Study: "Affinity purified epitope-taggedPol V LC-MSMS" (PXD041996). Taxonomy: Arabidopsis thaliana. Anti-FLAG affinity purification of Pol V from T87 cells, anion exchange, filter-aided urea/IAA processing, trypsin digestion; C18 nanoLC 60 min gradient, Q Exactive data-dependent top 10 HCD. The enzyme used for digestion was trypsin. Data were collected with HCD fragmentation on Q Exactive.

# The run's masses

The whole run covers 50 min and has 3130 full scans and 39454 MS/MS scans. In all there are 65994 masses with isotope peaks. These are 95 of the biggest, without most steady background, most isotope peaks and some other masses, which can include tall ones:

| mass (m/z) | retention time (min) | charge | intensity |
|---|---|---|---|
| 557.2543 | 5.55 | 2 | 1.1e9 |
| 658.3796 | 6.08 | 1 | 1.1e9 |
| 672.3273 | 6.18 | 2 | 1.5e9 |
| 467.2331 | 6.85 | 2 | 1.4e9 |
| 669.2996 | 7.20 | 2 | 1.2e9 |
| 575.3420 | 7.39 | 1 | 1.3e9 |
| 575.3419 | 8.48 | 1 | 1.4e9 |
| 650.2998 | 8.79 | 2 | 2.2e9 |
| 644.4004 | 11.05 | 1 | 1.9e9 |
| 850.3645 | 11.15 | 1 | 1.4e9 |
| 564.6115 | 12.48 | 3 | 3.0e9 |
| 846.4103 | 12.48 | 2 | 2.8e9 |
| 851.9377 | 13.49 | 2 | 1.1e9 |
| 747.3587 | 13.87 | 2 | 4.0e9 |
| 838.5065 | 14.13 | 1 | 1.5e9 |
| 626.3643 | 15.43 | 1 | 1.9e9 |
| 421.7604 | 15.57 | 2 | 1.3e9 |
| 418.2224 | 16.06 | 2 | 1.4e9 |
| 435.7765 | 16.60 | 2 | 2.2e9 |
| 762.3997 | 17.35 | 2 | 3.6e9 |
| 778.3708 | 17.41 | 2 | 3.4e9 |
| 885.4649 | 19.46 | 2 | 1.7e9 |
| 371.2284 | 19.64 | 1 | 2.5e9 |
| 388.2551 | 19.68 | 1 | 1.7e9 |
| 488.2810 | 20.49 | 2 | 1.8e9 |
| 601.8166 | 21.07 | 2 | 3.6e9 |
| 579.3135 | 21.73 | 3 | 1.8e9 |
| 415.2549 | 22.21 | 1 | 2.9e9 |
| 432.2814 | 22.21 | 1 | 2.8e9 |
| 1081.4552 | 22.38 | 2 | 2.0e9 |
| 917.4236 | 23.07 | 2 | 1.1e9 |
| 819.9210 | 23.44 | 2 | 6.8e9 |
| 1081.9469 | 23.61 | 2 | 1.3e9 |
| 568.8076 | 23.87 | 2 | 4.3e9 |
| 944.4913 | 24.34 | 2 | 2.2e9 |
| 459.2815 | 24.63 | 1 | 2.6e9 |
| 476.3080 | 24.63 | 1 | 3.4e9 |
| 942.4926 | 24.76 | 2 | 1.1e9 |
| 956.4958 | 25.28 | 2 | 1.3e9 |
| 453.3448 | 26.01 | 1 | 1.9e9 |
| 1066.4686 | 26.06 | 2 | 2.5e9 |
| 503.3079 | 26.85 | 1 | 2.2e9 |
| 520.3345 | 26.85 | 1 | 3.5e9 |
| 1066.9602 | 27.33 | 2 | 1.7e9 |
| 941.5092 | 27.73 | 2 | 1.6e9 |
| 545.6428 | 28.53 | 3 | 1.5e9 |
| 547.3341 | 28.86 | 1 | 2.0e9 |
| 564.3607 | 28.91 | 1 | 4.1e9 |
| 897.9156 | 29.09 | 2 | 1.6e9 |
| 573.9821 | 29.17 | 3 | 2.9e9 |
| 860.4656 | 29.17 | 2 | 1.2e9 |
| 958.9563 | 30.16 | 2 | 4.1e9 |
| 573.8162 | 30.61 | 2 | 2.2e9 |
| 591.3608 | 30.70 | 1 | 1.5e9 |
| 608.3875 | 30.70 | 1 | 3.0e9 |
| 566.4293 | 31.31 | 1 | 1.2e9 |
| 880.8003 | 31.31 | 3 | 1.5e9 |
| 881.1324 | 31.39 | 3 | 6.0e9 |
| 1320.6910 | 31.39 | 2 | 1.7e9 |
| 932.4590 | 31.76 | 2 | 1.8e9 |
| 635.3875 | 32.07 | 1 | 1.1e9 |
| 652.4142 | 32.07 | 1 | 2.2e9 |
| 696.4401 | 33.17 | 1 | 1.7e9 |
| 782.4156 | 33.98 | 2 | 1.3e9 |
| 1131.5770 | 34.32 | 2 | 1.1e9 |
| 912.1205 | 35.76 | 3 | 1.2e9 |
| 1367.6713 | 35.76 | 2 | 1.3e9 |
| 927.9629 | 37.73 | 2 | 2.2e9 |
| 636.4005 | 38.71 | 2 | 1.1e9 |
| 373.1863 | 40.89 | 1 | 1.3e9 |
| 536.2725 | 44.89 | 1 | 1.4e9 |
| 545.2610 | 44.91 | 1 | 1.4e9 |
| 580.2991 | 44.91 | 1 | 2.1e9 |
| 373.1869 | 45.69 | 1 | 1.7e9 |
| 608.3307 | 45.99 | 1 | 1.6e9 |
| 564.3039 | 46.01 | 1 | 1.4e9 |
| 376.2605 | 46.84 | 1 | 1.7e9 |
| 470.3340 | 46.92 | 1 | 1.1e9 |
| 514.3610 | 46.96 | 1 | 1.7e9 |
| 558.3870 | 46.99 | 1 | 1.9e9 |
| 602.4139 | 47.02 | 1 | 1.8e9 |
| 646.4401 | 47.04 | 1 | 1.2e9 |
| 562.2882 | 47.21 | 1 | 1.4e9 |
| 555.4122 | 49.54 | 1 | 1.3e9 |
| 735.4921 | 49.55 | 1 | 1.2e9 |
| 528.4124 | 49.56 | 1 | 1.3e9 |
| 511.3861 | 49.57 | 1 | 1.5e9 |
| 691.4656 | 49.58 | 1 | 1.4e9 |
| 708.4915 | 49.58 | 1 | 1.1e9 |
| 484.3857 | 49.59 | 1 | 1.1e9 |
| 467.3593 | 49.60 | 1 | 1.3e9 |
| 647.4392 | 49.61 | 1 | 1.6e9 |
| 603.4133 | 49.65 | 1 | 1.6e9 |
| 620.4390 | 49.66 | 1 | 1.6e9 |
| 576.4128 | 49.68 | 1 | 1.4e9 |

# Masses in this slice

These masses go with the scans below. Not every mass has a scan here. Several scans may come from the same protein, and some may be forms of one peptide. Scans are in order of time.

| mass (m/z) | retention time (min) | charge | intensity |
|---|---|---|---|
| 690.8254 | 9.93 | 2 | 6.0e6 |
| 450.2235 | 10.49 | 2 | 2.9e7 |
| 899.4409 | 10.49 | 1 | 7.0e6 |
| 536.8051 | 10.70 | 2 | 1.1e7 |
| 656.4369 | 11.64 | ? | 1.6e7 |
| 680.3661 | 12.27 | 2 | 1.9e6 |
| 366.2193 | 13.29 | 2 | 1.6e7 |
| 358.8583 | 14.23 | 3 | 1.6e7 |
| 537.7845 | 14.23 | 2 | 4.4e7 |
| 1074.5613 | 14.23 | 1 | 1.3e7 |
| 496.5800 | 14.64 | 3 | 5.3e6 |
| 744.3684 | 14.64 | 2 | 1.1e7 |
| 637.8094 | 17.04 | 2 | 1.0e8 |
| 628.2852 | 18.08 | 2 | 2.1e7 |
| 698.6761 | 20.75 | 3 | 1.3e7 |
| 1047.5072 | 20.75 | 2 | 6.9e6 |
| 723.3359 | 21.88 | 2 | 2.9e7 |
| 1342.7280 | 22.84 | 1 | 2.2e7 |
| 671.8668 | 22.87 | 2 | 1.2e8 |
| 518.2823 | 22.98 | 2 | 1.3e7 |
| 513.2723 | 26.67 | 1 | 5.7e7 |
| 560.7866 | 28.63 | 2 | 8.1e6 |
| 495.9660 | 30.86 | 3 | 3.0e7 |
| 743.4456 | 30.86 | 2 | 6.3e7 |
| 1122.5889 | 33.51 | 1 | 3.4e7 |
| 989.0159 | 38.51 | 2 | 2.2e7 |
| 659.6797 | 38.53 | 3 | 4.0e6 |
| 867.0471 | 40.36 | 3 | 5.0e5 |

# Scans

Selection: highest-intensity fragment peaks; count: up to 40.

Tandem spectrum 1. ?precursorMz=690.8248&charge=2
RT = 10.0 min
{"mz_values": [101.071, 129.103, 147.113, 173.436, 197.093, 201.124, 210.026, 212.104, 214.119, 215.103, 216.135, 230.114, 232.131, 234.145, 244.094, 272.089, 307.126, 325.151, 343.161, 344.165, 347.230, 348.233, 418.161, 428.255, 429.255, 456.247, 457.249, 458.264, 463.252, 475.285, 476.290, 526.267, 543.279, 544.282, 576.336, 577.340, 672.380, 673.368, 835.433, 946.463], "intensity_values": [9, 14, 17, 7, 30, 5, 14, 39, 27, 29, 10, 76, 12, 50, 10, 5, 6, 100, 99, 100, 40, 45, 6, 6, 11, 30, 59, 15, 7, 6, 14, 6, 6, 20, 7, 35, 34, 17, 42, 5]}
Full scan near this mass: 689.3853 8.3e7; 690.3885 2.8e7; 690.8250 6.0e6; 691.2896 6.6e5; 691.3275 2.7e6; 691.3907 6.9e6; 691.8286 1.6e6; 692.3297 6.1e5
Interpretation: SSDQQPFQSSAAK
Est. probability: 85%
Next best: none of these 15%
Identified fragments: 147.113 [y1] | 463.252 [y5] | 835.433 [y8] | 418.161 [b4] | 129.103 [y1-H2O] | 201.124 [y2-NH3] | 946.463 [y9-NH3] | 272.089 [b3-H2O] | 101.071 [imm Q]

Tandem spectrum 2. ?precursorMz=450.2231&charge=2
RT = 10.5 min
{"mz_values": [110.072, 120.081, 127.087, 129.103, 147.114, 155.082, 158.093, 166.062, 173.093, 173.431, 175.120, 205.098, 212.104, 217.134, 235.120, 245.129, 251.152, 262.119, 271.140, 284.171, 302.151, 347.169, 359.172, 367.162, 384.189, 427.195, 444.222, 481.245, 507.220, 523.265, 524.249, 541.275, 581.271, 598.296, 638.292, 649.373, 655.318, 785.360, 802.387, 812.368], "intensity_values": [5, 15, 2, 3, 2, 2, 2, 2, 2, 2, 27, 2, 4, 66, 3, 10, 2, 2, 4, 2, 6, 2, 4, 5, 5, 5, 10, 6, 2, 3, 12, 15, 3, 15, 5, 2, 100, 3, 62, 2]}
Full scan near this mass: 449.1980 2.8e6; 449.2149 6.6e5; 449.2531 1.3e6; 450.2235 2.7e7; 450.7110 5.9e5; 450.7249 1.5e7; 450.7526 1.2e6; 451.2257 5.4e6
Interpretation: PFGGPPGDR
Est. probability: 99%
Identified fragments: 175.120 [y1] | 347.169 [y3] | 444.222 [y4] | 541.275 [y5] | 271.140 [y5(2+)] | 598.296 [y6] | 655.318 [y7] | 802.387 [y8] | 245.129 [b2] | 302.151 [b3] | 359.172 [b4] | 158.093 [y1-NH3] | 427.195 [y4-NH3] | 523.265 [y5-H2O] | 524.249 [y5-NH3] | 581.271 [y6-NH3] | 638.292 [y7-NH3] | 785.360 [y8-NH3] | 217.134 [a2] | 127.087 [internal GP-CO] | 155.082 [internal GP] | 205.098 [internal FG] | 212.104 [internal GGP] | 262.119 [internal FGG] | 367.162 [internal PPGD] | 120.081 [imm F]

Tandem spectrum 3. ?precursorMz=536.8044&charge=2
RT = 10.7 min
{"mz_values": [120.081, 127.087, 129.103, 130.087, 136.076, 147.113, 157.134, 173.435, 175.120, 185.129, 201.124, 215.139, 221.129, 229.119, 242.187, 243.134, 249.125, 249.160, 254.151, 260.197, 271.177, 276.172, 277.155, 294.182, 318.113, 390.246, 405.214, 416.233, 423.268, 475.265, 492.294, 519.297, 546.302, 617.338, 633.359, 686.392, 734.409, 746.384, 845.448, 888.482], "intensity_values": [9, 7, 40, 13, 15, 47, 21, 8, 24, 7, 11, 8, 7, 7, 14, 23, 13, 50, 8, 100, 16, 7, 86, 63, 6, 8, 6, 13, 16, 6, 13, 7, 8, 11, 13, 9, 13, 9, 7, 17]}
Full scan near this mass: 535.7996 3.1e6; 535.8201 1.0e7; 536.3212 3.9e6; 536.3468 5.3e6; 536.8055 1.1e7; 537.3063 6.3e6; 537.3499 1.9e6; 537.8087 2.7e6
Interpretation: ALGPTGQTVTK
Est. probability: 99%
Identified fragments: 147.113 [y1] | 633.359 [y6] | 734.409 [y7] | 416.233 [y8(2+)] | 888.482 [y9] | 185.129 [b2] | 129.103 [y1-H2O] | 130.087 [y1-NH3] | 157.134 [a2]

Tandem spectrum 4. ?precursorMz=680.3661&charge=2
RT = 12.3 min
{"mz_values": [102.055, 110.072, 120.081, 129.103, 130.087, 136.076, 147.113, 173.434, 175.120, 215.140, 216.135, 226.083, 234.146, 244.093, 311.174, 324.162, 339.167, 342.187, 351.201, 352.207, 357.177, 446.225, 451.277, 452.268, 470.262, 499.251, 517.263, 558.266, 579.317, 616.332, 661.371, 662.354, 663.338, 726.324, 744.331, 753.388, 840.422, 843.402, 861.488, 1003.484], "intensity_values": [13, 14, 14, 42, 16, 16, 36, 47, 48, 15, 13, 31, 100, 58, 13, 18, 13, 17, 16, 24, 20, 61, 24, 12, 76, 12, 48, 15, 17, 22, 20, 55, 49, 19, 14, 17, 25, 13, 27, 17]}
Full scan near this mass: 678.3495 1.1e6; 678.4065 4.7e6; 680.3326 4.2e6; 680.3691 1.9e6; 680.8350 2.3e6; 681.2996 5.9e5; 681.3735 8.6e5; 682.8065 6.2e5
Interpretation: no reliable match
Several fragments fit a peptide of similar m/z: ENLYSHVAPDSK, 2+, precursor 680.33. Ions: 147.113 [y1] | 234.146 [y2] | 244.093 [b2] | 357.177 [b3] | 446.225 [y4] | 517.263 [y5] | 616.332 [y6] | 744.331 [b6] | 753.388 [y7] | 840.422 [y8] | 843.402 [b7] | 1003.484 [y9]

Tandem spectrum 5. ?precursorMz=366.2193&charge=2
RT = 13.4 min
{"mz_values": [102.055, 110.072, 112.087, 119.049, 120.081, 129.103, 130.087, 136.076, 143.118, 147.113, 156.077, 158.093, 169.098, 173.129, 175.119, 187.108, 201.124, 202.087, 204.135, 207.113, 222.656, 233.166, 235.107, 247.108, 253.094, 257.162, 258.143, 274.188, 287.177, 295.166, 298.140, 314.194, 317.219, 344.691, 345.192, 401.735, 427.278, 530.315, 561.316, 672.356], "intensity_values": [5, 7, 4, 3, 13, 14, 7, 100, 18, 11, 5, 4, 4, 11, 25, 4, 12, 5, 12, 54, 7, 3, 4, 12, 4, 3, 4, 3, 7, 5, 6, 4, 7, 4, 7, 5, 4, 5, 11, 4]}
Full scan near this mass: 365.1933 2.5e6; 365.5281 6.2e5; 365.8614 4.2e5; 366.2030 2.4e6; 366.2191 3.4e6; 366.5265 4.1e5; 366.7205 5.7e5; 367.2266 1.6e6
Interpretation: VDSLLGK
Est. probability: 45%
Next best: VDSLIGK 45%
These differ only by I and L, which have the same mass.
Identified fragments (best match): 147.113 [y1] | 204.135 [y2] | 317.219 [y3] | 129.103 [y1-H2O] | 130.087 [y1-NH3] | 187.108 [a2]

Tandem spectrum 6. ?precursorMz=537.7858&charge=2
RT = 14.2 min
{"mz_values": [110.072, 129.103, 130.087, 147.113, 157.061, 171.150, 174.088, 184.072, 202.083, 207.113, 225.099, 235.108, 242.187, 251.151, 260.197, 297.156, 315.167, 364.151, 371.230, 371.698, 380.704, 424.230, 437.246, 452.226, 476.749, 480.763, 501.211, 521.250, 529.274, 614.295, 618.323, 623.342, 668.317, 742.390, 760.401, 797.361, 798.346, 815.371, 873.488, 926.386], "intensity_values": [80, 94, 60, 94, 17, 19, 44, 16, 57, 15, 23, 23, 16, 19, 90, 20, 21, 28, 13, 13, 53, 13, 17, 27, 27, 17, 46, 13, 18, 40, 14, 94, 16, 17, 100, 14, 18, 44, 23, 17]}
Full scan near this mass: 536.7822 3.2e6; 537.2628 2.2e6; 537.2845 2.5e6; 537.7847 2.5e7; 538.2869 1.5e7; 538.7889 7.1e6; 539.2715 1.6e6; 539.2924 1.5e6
Interpretation: NSLHSFELK
Est. probability: 99%
Identified fragments: 147.113 [y1] | 260.197 [y2] | 623.342 [y5] | 760.401 [y6] | 380.704 [y6(2+)] | 873.488 [y7] | 437.246 [y7(2+)] | 480.763 [y8(2+)] | 202.083 [b2] | 315.167 [b3] | 452.226 [b4] | 815.371 [b7] | 129.103 [y1-H2O] | 130.087 [y1-NH3] | 242.187 [y2-H2O] | 371.230 [y3-H2O] | 742.390 [y6-H2O] | 371.698 [y6-H2O(2+)] | 184.072 [b2-H2O] | 297.156 [b3-H2O] | 521.250 [b5-H2O] | 668.317 [b6-H2O] | 797.361 [b7-H2O] | 798.346 [b7-NH3] | 174.088 [a2] | 424.230 [a4] | 529.274 [precursor-NH3(2+)] | 207.113 [internal SF-CO] | 225.099 [internal HS] | 235.108 [internal SF] | 251.151 [internal LH] | 364.151 [internal SFE] | 501.211 [internal HSFE] | 110.072 [imm H]

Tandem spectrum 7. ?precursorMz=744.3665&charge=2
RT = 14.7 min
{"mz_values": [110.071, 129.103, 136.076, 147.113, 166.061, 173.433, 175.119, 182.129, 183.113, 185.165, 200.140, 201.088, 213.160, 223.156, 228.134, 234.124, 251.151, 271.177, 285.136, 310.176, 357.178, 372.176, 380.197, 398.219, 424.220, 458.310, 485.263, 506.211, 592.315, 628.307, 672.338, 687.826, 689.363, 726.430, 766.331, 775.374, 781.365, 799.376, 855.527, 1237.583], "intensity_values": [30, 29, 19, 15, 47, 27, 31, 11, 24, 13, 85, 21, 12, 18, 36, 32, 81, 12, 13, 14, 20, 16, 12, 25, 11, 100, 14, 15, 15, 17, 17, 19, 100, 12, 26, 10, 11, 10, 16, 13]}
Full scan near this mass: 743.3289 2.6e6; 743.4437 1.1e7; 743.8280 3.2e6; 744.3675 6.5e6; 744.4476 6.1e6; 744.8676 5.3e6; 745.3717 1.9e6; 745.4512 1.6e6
Interpretation: IHFDQGTPPANYK
Est. probability: 99%
Identified fragments: 147.113 [y1] | 310.176 [y2] | 424.220 [y3] | 592.315 [y5] | 689.363 [y6] | 1237.583 [y11] | 687.826 [y12(2+)] | 251.151 [b2] | 398.219 [b3] | 799.376 [b7] | 129.103 [y1-H2O] | 672.338 [y6-NH3] | 781.365 [b7-H2O] | 223.156 [a2] | 380.197 [internal PPAN] | 110.071 [imm H] | 136.076 [imm Y]

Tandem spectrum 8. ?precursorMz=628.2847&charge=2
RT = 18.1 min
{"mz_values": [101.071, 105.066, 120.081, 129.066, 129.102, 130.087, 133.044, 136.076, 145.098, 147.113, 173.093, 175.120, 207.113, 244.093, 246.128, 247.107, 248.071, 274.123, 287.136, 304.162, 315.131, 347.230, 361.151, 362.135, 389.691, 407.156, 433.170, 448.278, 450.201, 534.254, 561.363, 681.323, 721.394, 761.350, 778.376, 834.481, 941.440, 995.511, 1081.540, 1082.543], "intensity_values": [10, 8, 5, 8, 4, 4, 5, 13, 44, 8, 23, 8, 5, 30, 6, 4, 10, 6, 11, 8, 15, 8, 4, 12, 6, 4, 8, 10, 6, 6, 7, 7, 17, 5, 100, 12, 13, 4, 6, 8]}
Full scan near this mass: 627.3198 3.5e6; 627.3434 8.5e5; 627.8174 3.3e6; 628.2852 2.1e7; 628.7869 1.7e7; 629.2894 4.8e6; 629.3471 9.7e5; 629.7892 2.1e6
Interpretation: GADAYPFTEER
Est. probability: 99%
Identified fragments: 175.120 [y1] | 304.162 [y2] | 534.254 [y4] | 681.323 [y5] | 778.376 [y6] | 389.691 [y6(2+)] | 941.440 [y7] | 129.066 [b2] | 244.093 [b3] | 315.131 [b4] | 287.136 [y2-NH3] | 761.350 [y6-NH3] | 101.071 [a2] | 120.081 [imm F] | 136.076 [imm Y]

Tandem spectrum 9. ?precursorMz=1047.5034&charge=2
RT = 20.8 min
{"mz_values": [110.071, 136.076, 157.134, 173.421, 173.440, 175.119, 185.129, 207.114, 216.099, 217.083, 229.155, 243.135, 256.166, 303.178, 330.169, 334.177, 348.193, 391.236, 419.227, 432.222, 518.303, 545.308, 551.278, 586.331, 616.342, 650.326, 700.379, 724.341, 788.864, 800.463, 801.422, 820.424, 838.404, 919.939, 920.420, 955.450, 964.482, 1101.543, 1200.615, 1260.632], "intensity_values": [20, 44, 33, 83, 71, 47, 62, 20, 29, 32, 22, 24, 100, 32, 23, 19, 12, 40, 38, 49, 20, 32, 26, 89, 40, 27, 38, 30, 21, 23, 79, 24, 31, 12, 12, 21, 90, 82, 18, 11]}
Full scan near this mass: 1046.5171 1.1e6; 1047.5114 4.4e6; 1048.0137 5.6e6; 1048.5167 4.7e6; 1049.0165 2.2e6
Interpretation: ALAYVESC(cam)VHYTNPQSVR
Est. probability: 90%
Identified fragments: 175.119 [y1] | 586.331 [y5] | 700.379 [y6] | 801.422 [y7] | 964.482 [y8] | 1101.543 [y9] | 551.278 [y9(2+)] | 1200.615 [y10] | 724.341 [y12(2+)] | 788.864 [y13(2+)] | 838.404 [y14(2+)] | 919.939 [y15(2+)] | 955.450 [y16(2+)] | 185.129 [b2] | 256.166 [b3] | 419.227 [b4] | 518.303 [b5] | 157.134 [a2] | 391.236 [a4] | 216.099 [internal TN] | 217.083 [internal ES] | 334.177 [internal AYV] | 348.193 [internal LAY] | 110.071 [imm H] | 136.076 [imm Y]

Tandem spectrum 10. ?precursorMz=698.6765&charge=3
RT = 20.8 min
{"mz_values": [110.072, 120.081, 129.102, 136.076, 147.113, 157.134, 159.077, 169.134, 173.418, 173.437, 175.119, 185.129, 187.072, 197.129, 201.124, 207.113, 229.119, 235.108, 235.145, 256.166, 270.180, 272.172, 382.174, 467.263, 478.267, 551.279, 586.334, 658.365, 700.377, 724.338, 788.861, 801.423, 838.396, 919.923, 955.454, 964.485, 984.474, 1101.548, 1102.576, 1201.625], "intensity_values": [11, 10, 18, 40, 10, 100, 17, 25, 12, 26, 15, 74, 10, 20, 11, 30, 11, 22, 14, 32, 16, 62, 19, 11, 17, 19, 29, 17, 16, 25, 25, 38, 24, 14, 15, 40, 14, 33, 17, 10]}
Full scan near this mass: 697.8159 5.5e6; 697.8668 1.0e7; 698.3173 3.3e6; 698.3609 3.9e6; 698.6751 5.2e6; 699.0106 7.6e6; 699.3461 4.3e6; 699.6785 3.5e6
Same neutral mass as scan 9, at another charge and at about the same time. The peaks in common include that scan's y8, y9, y9(2+), y12(2+), y13(2+), y14(2+), y15(2+) and y16(2+).
Interpretation: ALAYVESC(cam)VHYTNPQSVR
Est. probability: 99%
Identified fragments: 175.119 [y1] | 586.334 [y5] | 700.377 [y6] | 801.423 [y7] | 964.485 [y8] | 1101.548 [y9] | 551.279 [y9(2+)] | 724.338 [y12(2+)] | 788.861 [y13(2+)] | 838.396 [y14(2+)] | 919.923 [y15(2+)] | 955.454 [y16(2+)] | 185.129 [b2] | 256.166 [b3] | 157.134 [a2] | 201.124 [internal VE-CO] | 207.113 [internal AY-CO] | 229.119 [internal VE] | 235.108 [internal AY] | 110.072 [imm H] | 136.076 [imm Y]

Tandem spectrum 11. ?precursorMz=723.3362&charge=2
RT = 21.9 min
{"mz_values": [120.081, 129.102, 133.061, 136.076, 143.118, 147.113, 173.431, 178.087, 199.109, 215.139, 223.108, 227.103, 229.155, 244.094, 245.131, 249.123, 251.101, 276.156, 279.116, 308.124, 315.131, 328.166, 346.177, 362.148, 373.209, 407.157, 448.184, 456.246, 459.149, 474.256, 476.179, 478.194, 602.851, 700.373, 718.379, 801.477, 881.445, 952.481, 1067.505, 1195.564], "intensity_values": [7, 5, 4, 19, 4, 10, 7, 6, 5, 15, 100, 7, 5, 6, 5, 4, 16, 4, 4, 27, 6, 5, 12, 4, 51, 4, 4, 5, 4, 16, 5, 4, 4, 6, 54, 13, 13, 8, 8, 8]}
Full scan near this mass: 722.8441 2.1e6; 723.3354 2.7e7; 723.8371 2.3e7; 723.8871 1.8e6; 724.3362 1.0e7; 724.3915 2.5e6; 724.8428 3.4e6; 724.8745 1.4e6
Interpretation: SYGADAYPFTPEK
Est. probability: 99%
Identified fragments: 147.113 [y1] | 276.156 [y2] | 373.209 [y3] | 474.256 [y4] | 718.379 [y6] | 881.445 [y7] | 952.481 [y8] | 1067.505 [y9] | 1195.564 [y11] | 251.101 [b2] | 308.124 [b3] | 129.102 [y1-H2O] | 456.246 [y4-H2O] | 700.373 [y6-H2O] | 476.179 [b5-H2O] | 223.108 [a2] | 199.109 [internal TP] | 227.103 [internal PE] | 244.094 [internal GAD] | 245.131 [internal PF] | 249.123 [internal FT] | 315.131 [internal GADA] | 328.166 [internal PFT-H2O] | 346.177 [internal PFT] | 407.157 [internal YGAD] | 120.081 [imm F] | 136.076 [imm Y]

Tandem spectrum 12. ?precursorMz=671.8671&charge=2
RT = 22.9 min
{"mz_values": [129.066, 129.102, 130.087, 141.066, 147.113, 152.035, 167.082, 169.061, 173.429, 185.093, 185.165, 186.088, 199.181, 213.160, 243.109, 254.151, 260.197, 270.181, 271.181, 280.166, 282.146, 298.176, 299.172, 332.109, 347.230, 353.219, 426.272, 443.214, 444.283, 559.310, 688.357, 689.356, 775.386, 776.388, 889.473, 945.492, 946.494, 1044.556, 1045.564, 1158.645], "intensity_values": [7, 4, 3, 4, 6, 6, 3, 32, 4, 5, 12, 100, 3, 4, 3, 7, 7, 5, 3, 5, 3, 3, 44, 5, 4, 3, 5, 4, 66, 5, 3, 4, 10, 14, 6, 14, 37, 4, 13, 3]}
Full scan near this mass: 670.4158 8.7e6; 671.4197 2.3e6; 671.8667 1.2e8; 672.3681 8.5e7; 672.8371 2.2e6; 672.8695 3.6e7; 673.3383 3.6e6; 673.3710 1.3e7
Interpretation: GQLVGLSEDPSIK
Est. probability: 99%
Identified fragments: 147.113 [y1] | 260.197 [y2] | 347.230 [y3] | 444.283 [y4] | 559.310 [y5] | 688.357 [y6] | 775.386 [y7] | 945.492 [y9] | 1044.556 [y10] | 186.088 [b2] | 299.172 [b3] | 129.102 [y1-H2O] | 130.087 [y1-NH3] | 426.272 [y4-H2O] | 169.061 [b2-NH3] | 282.146 [b3-NH3] | 167.082 [internal PS-H2O] | 185.093 [internal PS] | 185.165 [internal LV-CO] | 213.160 [internal LV] | 270.181 [internal LVG] | 280.166 [internal PSI-H2O] | 298.176 [internal PSI] | 332.109 [internal SED]

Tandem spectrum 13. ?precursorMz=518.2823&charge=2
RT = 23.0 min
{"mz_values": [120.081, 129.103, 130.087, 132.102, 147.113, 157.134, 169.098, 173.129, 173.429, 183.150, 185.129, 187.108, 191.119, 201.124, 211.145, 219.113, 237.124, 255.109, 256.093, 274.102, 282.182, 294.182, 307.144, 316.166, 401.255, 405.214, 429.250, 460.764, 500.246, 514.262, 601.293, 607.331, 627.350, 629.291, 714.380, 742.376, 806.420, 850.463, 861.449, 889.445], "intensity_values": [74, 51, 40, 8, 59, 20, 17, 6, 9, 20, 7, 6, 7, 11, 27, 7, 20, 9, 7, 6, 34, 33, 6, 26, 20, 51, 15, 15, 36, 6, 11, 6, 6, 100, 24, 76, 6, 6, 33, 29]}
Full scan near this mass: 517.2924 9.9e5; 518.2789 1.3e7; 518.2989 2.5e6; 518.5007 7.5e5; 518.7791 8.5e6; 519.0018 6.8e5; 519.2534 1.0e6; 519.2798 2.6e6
Interpretation: DRLDELFK
Est. probability: 90%
Identified fragments: 147.113 [y1] | 294.182 [y2] | 460.764 [y7(2+)] | 500.246 [b4] | 629.291 [b5] | 742.376 [b6] | 889.445 [b7] | 129.103 [y1-H2O] | 130.087 [y1-NH3] | 255.109 [b2-NH3] | 601.293 [a5] | 714.380 [a6] | 861.449 [a7] | 514.262 [internal RLDE] | 120.081 [imm F]

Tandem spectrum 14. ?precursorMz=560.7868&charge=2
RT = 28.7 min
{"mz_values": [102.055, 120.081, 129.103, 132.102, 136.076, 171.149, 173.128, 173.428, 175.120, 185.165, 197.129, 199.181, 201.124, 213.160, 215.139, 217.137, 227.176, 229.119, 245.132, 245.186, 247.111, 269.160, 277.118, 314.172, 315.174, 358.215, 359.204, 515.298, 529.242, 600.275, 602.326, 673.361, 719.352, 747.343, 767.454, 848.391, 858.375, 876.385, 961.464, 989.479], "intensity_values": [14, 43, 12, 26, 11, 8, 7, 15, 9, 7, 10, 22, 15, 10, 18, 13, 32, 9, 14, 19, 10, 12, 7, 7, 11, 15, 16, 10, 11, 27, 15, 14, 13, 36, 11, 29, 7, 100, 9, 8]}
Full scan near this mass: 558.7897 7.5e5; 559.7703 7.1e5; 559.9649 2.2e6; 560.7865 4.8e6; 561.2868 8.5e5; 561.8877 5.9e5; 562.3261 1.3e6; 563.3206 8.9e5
Interpretation: ERNEAFELI
Est. probability: 99%
Identified fragments: 132.102 [y1] | 245.186 [y2] | 529.242 [b4] | 600.275 [b5] | 747.343 [b6] | 876.385 [b7] | 989.479 [b8] | 227.176 [y2-H2O] | 858.375 [b7-H2O] | 102.055 [a1] | 719.352 [a6] | 848.391 [a7] | 277.118 [internal FE] | 120.081 [imm F]

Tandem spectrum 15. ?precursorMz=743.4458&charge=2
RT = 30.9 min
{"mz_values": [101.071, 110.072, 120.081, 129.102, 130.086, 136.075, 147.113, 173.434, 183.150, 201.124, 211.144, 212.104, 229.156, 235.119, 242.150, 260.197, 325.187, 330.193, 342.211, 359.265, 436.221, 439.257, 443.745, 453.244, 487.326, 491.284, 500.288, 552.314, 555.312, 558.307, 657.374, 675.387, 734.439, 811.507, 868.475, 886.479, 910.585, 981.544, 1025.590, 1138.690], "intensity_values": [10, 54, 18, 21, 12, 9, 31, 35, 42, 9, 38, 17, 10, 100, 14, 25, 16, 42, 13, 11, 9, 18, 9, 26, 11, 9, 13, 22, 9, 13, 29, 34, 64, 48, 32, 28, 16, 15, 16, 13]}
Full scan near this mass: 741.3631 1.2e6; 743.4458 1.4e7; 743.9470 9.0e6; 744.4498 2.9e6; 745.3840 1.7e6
Interpretation: HPLIDVPNLQVIK
Est. probability: 99%
Identified fragments: 147.113 [y1] | 260.197 [y2] | 359.265 [y3] | 487.326 [y4] | 811.507 [y7] | 910.585 [y8] | 1025.590 [y9] | 1138.690 [y10] | 235.119 [b2] | 675.387 [b6] | 886.479 [b8] | 443.745 [b8(2+)] | 500.288 [b9(2+)] | 129.102 [y1-H2O] | 130.086 [y1-NH3] | 330.193 [b3-H2O] | 558.307 [b5-H2O] | 657.374 [b6-H2O] | 868.475 [b8-H2O] | 981.544 [b9-H2O] | 491.284 [b9-H2O(2+)] | 555.312 [b10-H2O(2+)] | 734.439 [precursor-H2O(2+)] | 183.150 [internal PL-CO] | 211.144 [internal PL] | 212.104 [internal PN] | 242.150 [internal LQ] | 325.187 [internal PNL] | 439.257 [internal PLID] | 453.244 [internal PNLQ] | 552.314 [internal PNLQV] | 101.071 [imm Q] | 110.072 [imm H]

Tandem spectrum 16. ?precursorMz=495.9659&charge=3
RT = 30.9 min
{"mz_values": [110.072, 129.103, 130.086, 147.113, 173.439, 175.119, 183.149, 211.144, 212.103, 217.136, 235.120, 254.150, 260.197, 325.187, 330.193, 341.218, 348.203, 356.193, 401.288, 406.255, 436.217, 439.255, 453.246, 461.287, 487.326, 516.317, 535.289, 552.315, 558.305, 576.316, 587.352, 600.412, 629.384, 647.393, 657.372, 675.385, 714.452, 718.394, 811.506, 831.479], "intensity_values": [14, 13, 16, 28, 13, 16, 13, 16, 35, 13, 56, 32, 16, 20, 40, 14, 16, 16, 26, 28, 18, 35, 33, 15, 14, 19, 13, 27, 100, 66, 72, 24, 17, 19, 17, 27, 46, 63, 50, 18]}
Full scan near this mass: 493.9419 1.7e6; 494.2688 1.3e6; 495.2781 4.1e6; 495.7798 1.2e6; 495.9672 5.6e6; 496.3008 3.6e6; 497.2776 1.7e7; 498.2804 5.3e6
Same neutral mass as scan 15, in a different charge state and at about the same time. Shared peaks include scan 15's b2, b6, y1, y2, y4 and y7.
Interpretation: HPLIDVPNLQVIK
Est. probability: 99%
Identified fragments: 147.113 [y1] | 260.197 [y2] | 487.326 [y4] | 600.412 [y5] | 714.452 [y6] | 811.506 [y7] | 406.255 [y7(2+)] | 235.120 [b2] | 348.203 [b3] | 461.287 [b4] | 576.316 [b5] | 675.385 [b6] | 129.103 [y1-H2O] | 130.086 [y1-NH3] | 330.193 [b3-H2O] | 558.305 [b5-H2O] | 657.372 [b6-H2O] | 647.393 [a6] | 183.149 [internal PL-CO] | 211.144 [internal PL] | 212.103 [internal PN] | 325.187 [internal PNL] | 341.218 [internal LQV] | 356.193 [internal NLQ] | 439.255 [internal PLID] | 453.246 [internal PNLQ] | 552.315 [internal PNLQV] | 110.072 [imm H]

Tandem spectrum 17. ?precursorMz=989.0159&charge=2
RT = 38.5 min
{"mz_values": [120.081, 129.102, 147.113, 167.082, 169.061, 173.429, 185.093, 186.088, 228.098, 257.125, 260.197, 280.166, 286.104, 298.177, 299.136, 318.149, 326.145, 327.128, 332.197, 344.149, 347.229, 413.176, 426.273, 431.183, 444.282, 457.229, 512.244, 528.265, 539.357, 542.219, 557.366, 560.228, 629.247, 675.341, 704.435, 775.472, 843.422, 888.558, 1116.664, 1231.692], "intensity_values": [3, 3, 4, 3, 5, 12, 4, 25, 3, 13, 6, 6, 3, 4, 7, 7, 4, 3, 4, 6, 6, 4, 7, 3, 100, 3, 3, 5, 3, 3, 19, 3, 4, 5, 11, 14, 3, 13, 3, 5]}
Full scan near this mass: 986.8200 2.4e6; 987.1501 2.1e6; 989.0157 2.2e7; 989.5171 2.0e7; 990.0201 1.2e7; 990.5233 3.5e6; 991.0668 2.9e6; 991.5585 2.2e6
Interpretation: ANASSESVDEVLAFIPSLK
Est. probability: 99%
Identified fragments: 147.113 [y1] | 260.197 [y2] | 347.229 [y3] | 444.282 [y4] | 557.366 [y5] | 704.435 [y6] | 775.472 [y7] | 888.558 [y8] | 1116.664 [y10] | 1231.692 [y11] | 186.088 [b2] | 257.125 [b3] | 560.228 [b6] | 129.102 [y1-H2O] | 426.273 [y4-H2O] | 539.357 [y5-H2O] | 169.061 [b2-NH3] | 326.145 [b4-H2O] | 327.128 [b4-NH3] | 413.176 [b5-H2O] | 542.219 [b6-H2O] | 629.247 [b7-H2O] | 167.082 [internal PS-H2O] | 185.093 [internal PS] | 280.166 [internal IPS-H2O] | 298.177 [internal IPS] | 332.197 [internal LAF] | 457.229 [internal DEVL] | 120.081 [imm F]

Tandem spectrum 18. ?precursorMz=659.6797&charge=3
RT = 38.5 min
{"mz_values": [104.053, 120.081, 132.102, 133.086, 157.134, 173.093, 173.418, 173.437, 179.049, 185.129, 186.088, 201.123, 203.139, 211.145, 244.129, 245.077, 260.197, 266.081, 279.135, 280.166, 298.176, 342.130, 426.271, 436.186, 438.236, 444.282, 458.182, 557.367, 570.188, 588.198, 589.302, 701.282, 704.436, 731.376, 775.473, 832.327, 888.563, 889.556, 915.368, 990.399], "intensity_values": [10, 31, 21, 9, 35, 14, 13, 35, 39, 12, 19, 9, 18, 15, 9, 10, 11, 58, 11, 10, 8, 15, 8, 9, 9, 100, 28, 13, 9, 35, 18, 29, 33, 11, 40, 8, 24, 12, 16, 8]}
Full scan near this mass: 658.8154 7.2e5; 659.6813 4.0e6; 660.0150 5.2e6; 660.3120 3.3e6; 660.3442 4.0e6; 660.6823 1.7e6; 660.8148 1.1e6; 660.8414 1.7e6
The same neutral mass as scan 17, in a different charge state and at about the same time. Recurring here: that scan's b2, y2, y4, y5, y6, y7 and y8.
Interpretation: ANASSESVDEVLAFIPSLK
Est. probability: 90%
Identified fragments: 260.197 [y2] | 444.282 [y4] | 557.367 [y5] | 704.436 [y6] | 775.473 [y7] | 888.563 [y8] | 186.088 [b2] | 990.399 [b10] | 426.271 [y4-H2O] | 280.166 [internal IPS-H2O] | 298.176 [internal IPS] | 120.081 [imm F]

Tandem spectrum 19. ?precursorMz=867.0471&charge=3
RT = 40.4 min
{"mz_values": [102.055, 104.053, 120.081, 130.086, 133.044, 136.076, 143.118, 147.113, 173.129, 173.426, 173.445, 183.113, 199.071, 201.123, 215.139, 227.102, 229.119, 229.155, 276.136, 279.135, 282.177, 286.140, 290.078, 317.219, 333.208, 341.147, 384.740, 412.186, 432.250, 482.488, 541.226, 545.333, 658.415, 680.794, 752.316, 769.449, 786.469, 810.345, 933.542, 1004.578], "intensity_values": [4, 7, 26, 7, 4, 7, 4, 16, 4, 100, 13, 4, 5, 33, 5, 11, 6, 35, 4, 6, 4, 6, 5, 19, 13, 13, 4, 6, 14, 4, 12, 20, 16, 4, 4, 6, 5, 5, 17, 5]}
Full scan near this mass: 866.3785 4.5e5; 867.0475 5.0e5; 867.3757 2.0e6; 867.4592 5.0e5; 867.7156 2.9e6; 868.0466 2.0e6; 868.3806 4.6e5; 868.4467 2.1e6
Interpretation: DLPENAEC(cam)MMDC(cam)EAFQILDGIK
Est. probability: 90%
Identified fragments: 147.113 [y1] | 317.219 [y3] | 432.250 [y4] | 545.333 [y5] | 658.415 [y6] | 786.469 [y7] | 933.542 [y8] | 1004.578 [y9] | 229.119 [b2] | 130.086 [y1-NH3] | 769.449 [y7-NH3] | 752.316 [b7-NH3] | 201.123 [a2] | 227.102 [internal PE] | 276.136 [internal FQ] | 286.140 [internal LDG] | 341.147 [internal PEN] | 412.186 [internal PENA] | 541.226 [internal PENAE] | 102.055 [imm E] | 104.053 [imm M] | 120.081 [imm F] | 133.044 [imm C(cam)]

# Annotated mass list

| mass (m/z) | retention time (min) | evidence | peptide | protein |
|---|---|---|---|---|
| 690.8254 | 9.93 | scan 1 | SSDQQPFQSSAAK | NRPD4 |
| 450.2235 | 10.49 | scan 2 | PFGGPPGDR | RPS10C (or a close relative) |
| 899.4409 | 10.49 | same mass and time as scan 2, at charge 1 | PFGGPPGDR | RPS10C (or a close relative) |
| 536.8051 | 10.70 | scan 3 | ALGPTGQTVTK | At1g60420 |
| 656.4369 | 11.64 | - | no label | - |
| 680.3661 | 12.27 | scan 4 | no label | - |
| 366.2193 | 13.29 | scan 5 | VDSLLGK (I or L uncertain) | At1g60420 (or a close relative) |
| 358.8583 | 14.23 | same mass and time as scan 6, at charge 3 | NSLHSFELK | NRPD4 |
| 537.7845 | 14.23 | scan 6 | NSLHSFELK | NRPD4 |
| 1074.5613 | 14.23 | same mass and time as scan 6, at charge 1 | NSLHSFELK | NRPD4 |
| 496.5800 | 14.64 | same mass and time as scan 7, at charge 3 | IHFDQGTPPANYK | a variant or close relative of NRPD4 |
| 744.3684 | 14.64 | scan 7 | IHFDQGTPPANYK | a variant or close relative of NRPD4 |
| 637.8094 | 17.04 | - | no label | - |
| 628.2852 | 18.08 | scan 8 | GADAYPFTEER | At1g60420 |
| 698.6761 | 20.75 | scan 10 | ALAYVESC(cam)VHYTNPQSVR | NRPD4 |
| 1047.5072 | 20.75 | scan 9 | ALAYVESC(cam)VHYTNPQSVR | NRPD4 |
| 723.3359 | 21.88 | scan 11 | SYGADAYPFTPEK | At1g60420 |
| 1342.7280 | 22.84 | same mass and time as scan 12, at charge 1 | GQLVGLSEDPSIK | NRPD4 |
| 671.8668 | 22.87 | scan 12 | GQLVGLSEDPSIK | NRPD4 |
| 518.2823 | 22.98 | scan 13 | DRLDELFK | At1g60420 |
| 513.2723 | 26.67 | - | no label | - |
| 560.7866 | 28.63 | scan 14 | ERNEAFELI | At1g60420 |
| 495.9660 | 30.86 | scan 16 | HPLIDVPNLQVIK | RPS10C (or a close relative) |
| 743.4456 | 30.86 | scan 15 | HPLIDVPNLQVIK | RPS10C (or a close relative) |
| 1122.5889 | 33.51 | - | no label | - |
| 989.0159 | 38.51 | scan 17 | ANASSESVDEVLAFIPSLK | NRPD4 |
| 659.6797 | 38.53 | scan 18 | ANASSESVDEVLAFIPSLK | NRPD4 |
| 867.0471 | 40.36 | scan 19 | DLPENAEC(cam)MMDC(cam)EAFQILDGIK | NRPD4 |

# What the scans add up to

- Scans 1, 6, 7, 9, 10, 12, 17, 18 and 19: 7 peptides of DNA-directed RNA polymerases IV and V subunit 4 (NRPD4, Q6DBA5) or of its close relatives.
- Scans 2, 15 and 16: 2 peptides of Small ribosomal subunit protein eS10x (RPS10C, Q9LTF2). These scans cover residues 32-44 and 101-109 of its 179 residues. Each could also come from a close relative.
- Scans 3, 5, 8, 11, 13 and 14: 6 peptides of Probable nucleoredoxin 1 (At1g60420, O80763). These scans cover residues 38-44, 113-120, 147-159, 394-402, 449-459 and 469-479 of its 578 residues. 1 of the peptides could also come from a close relative.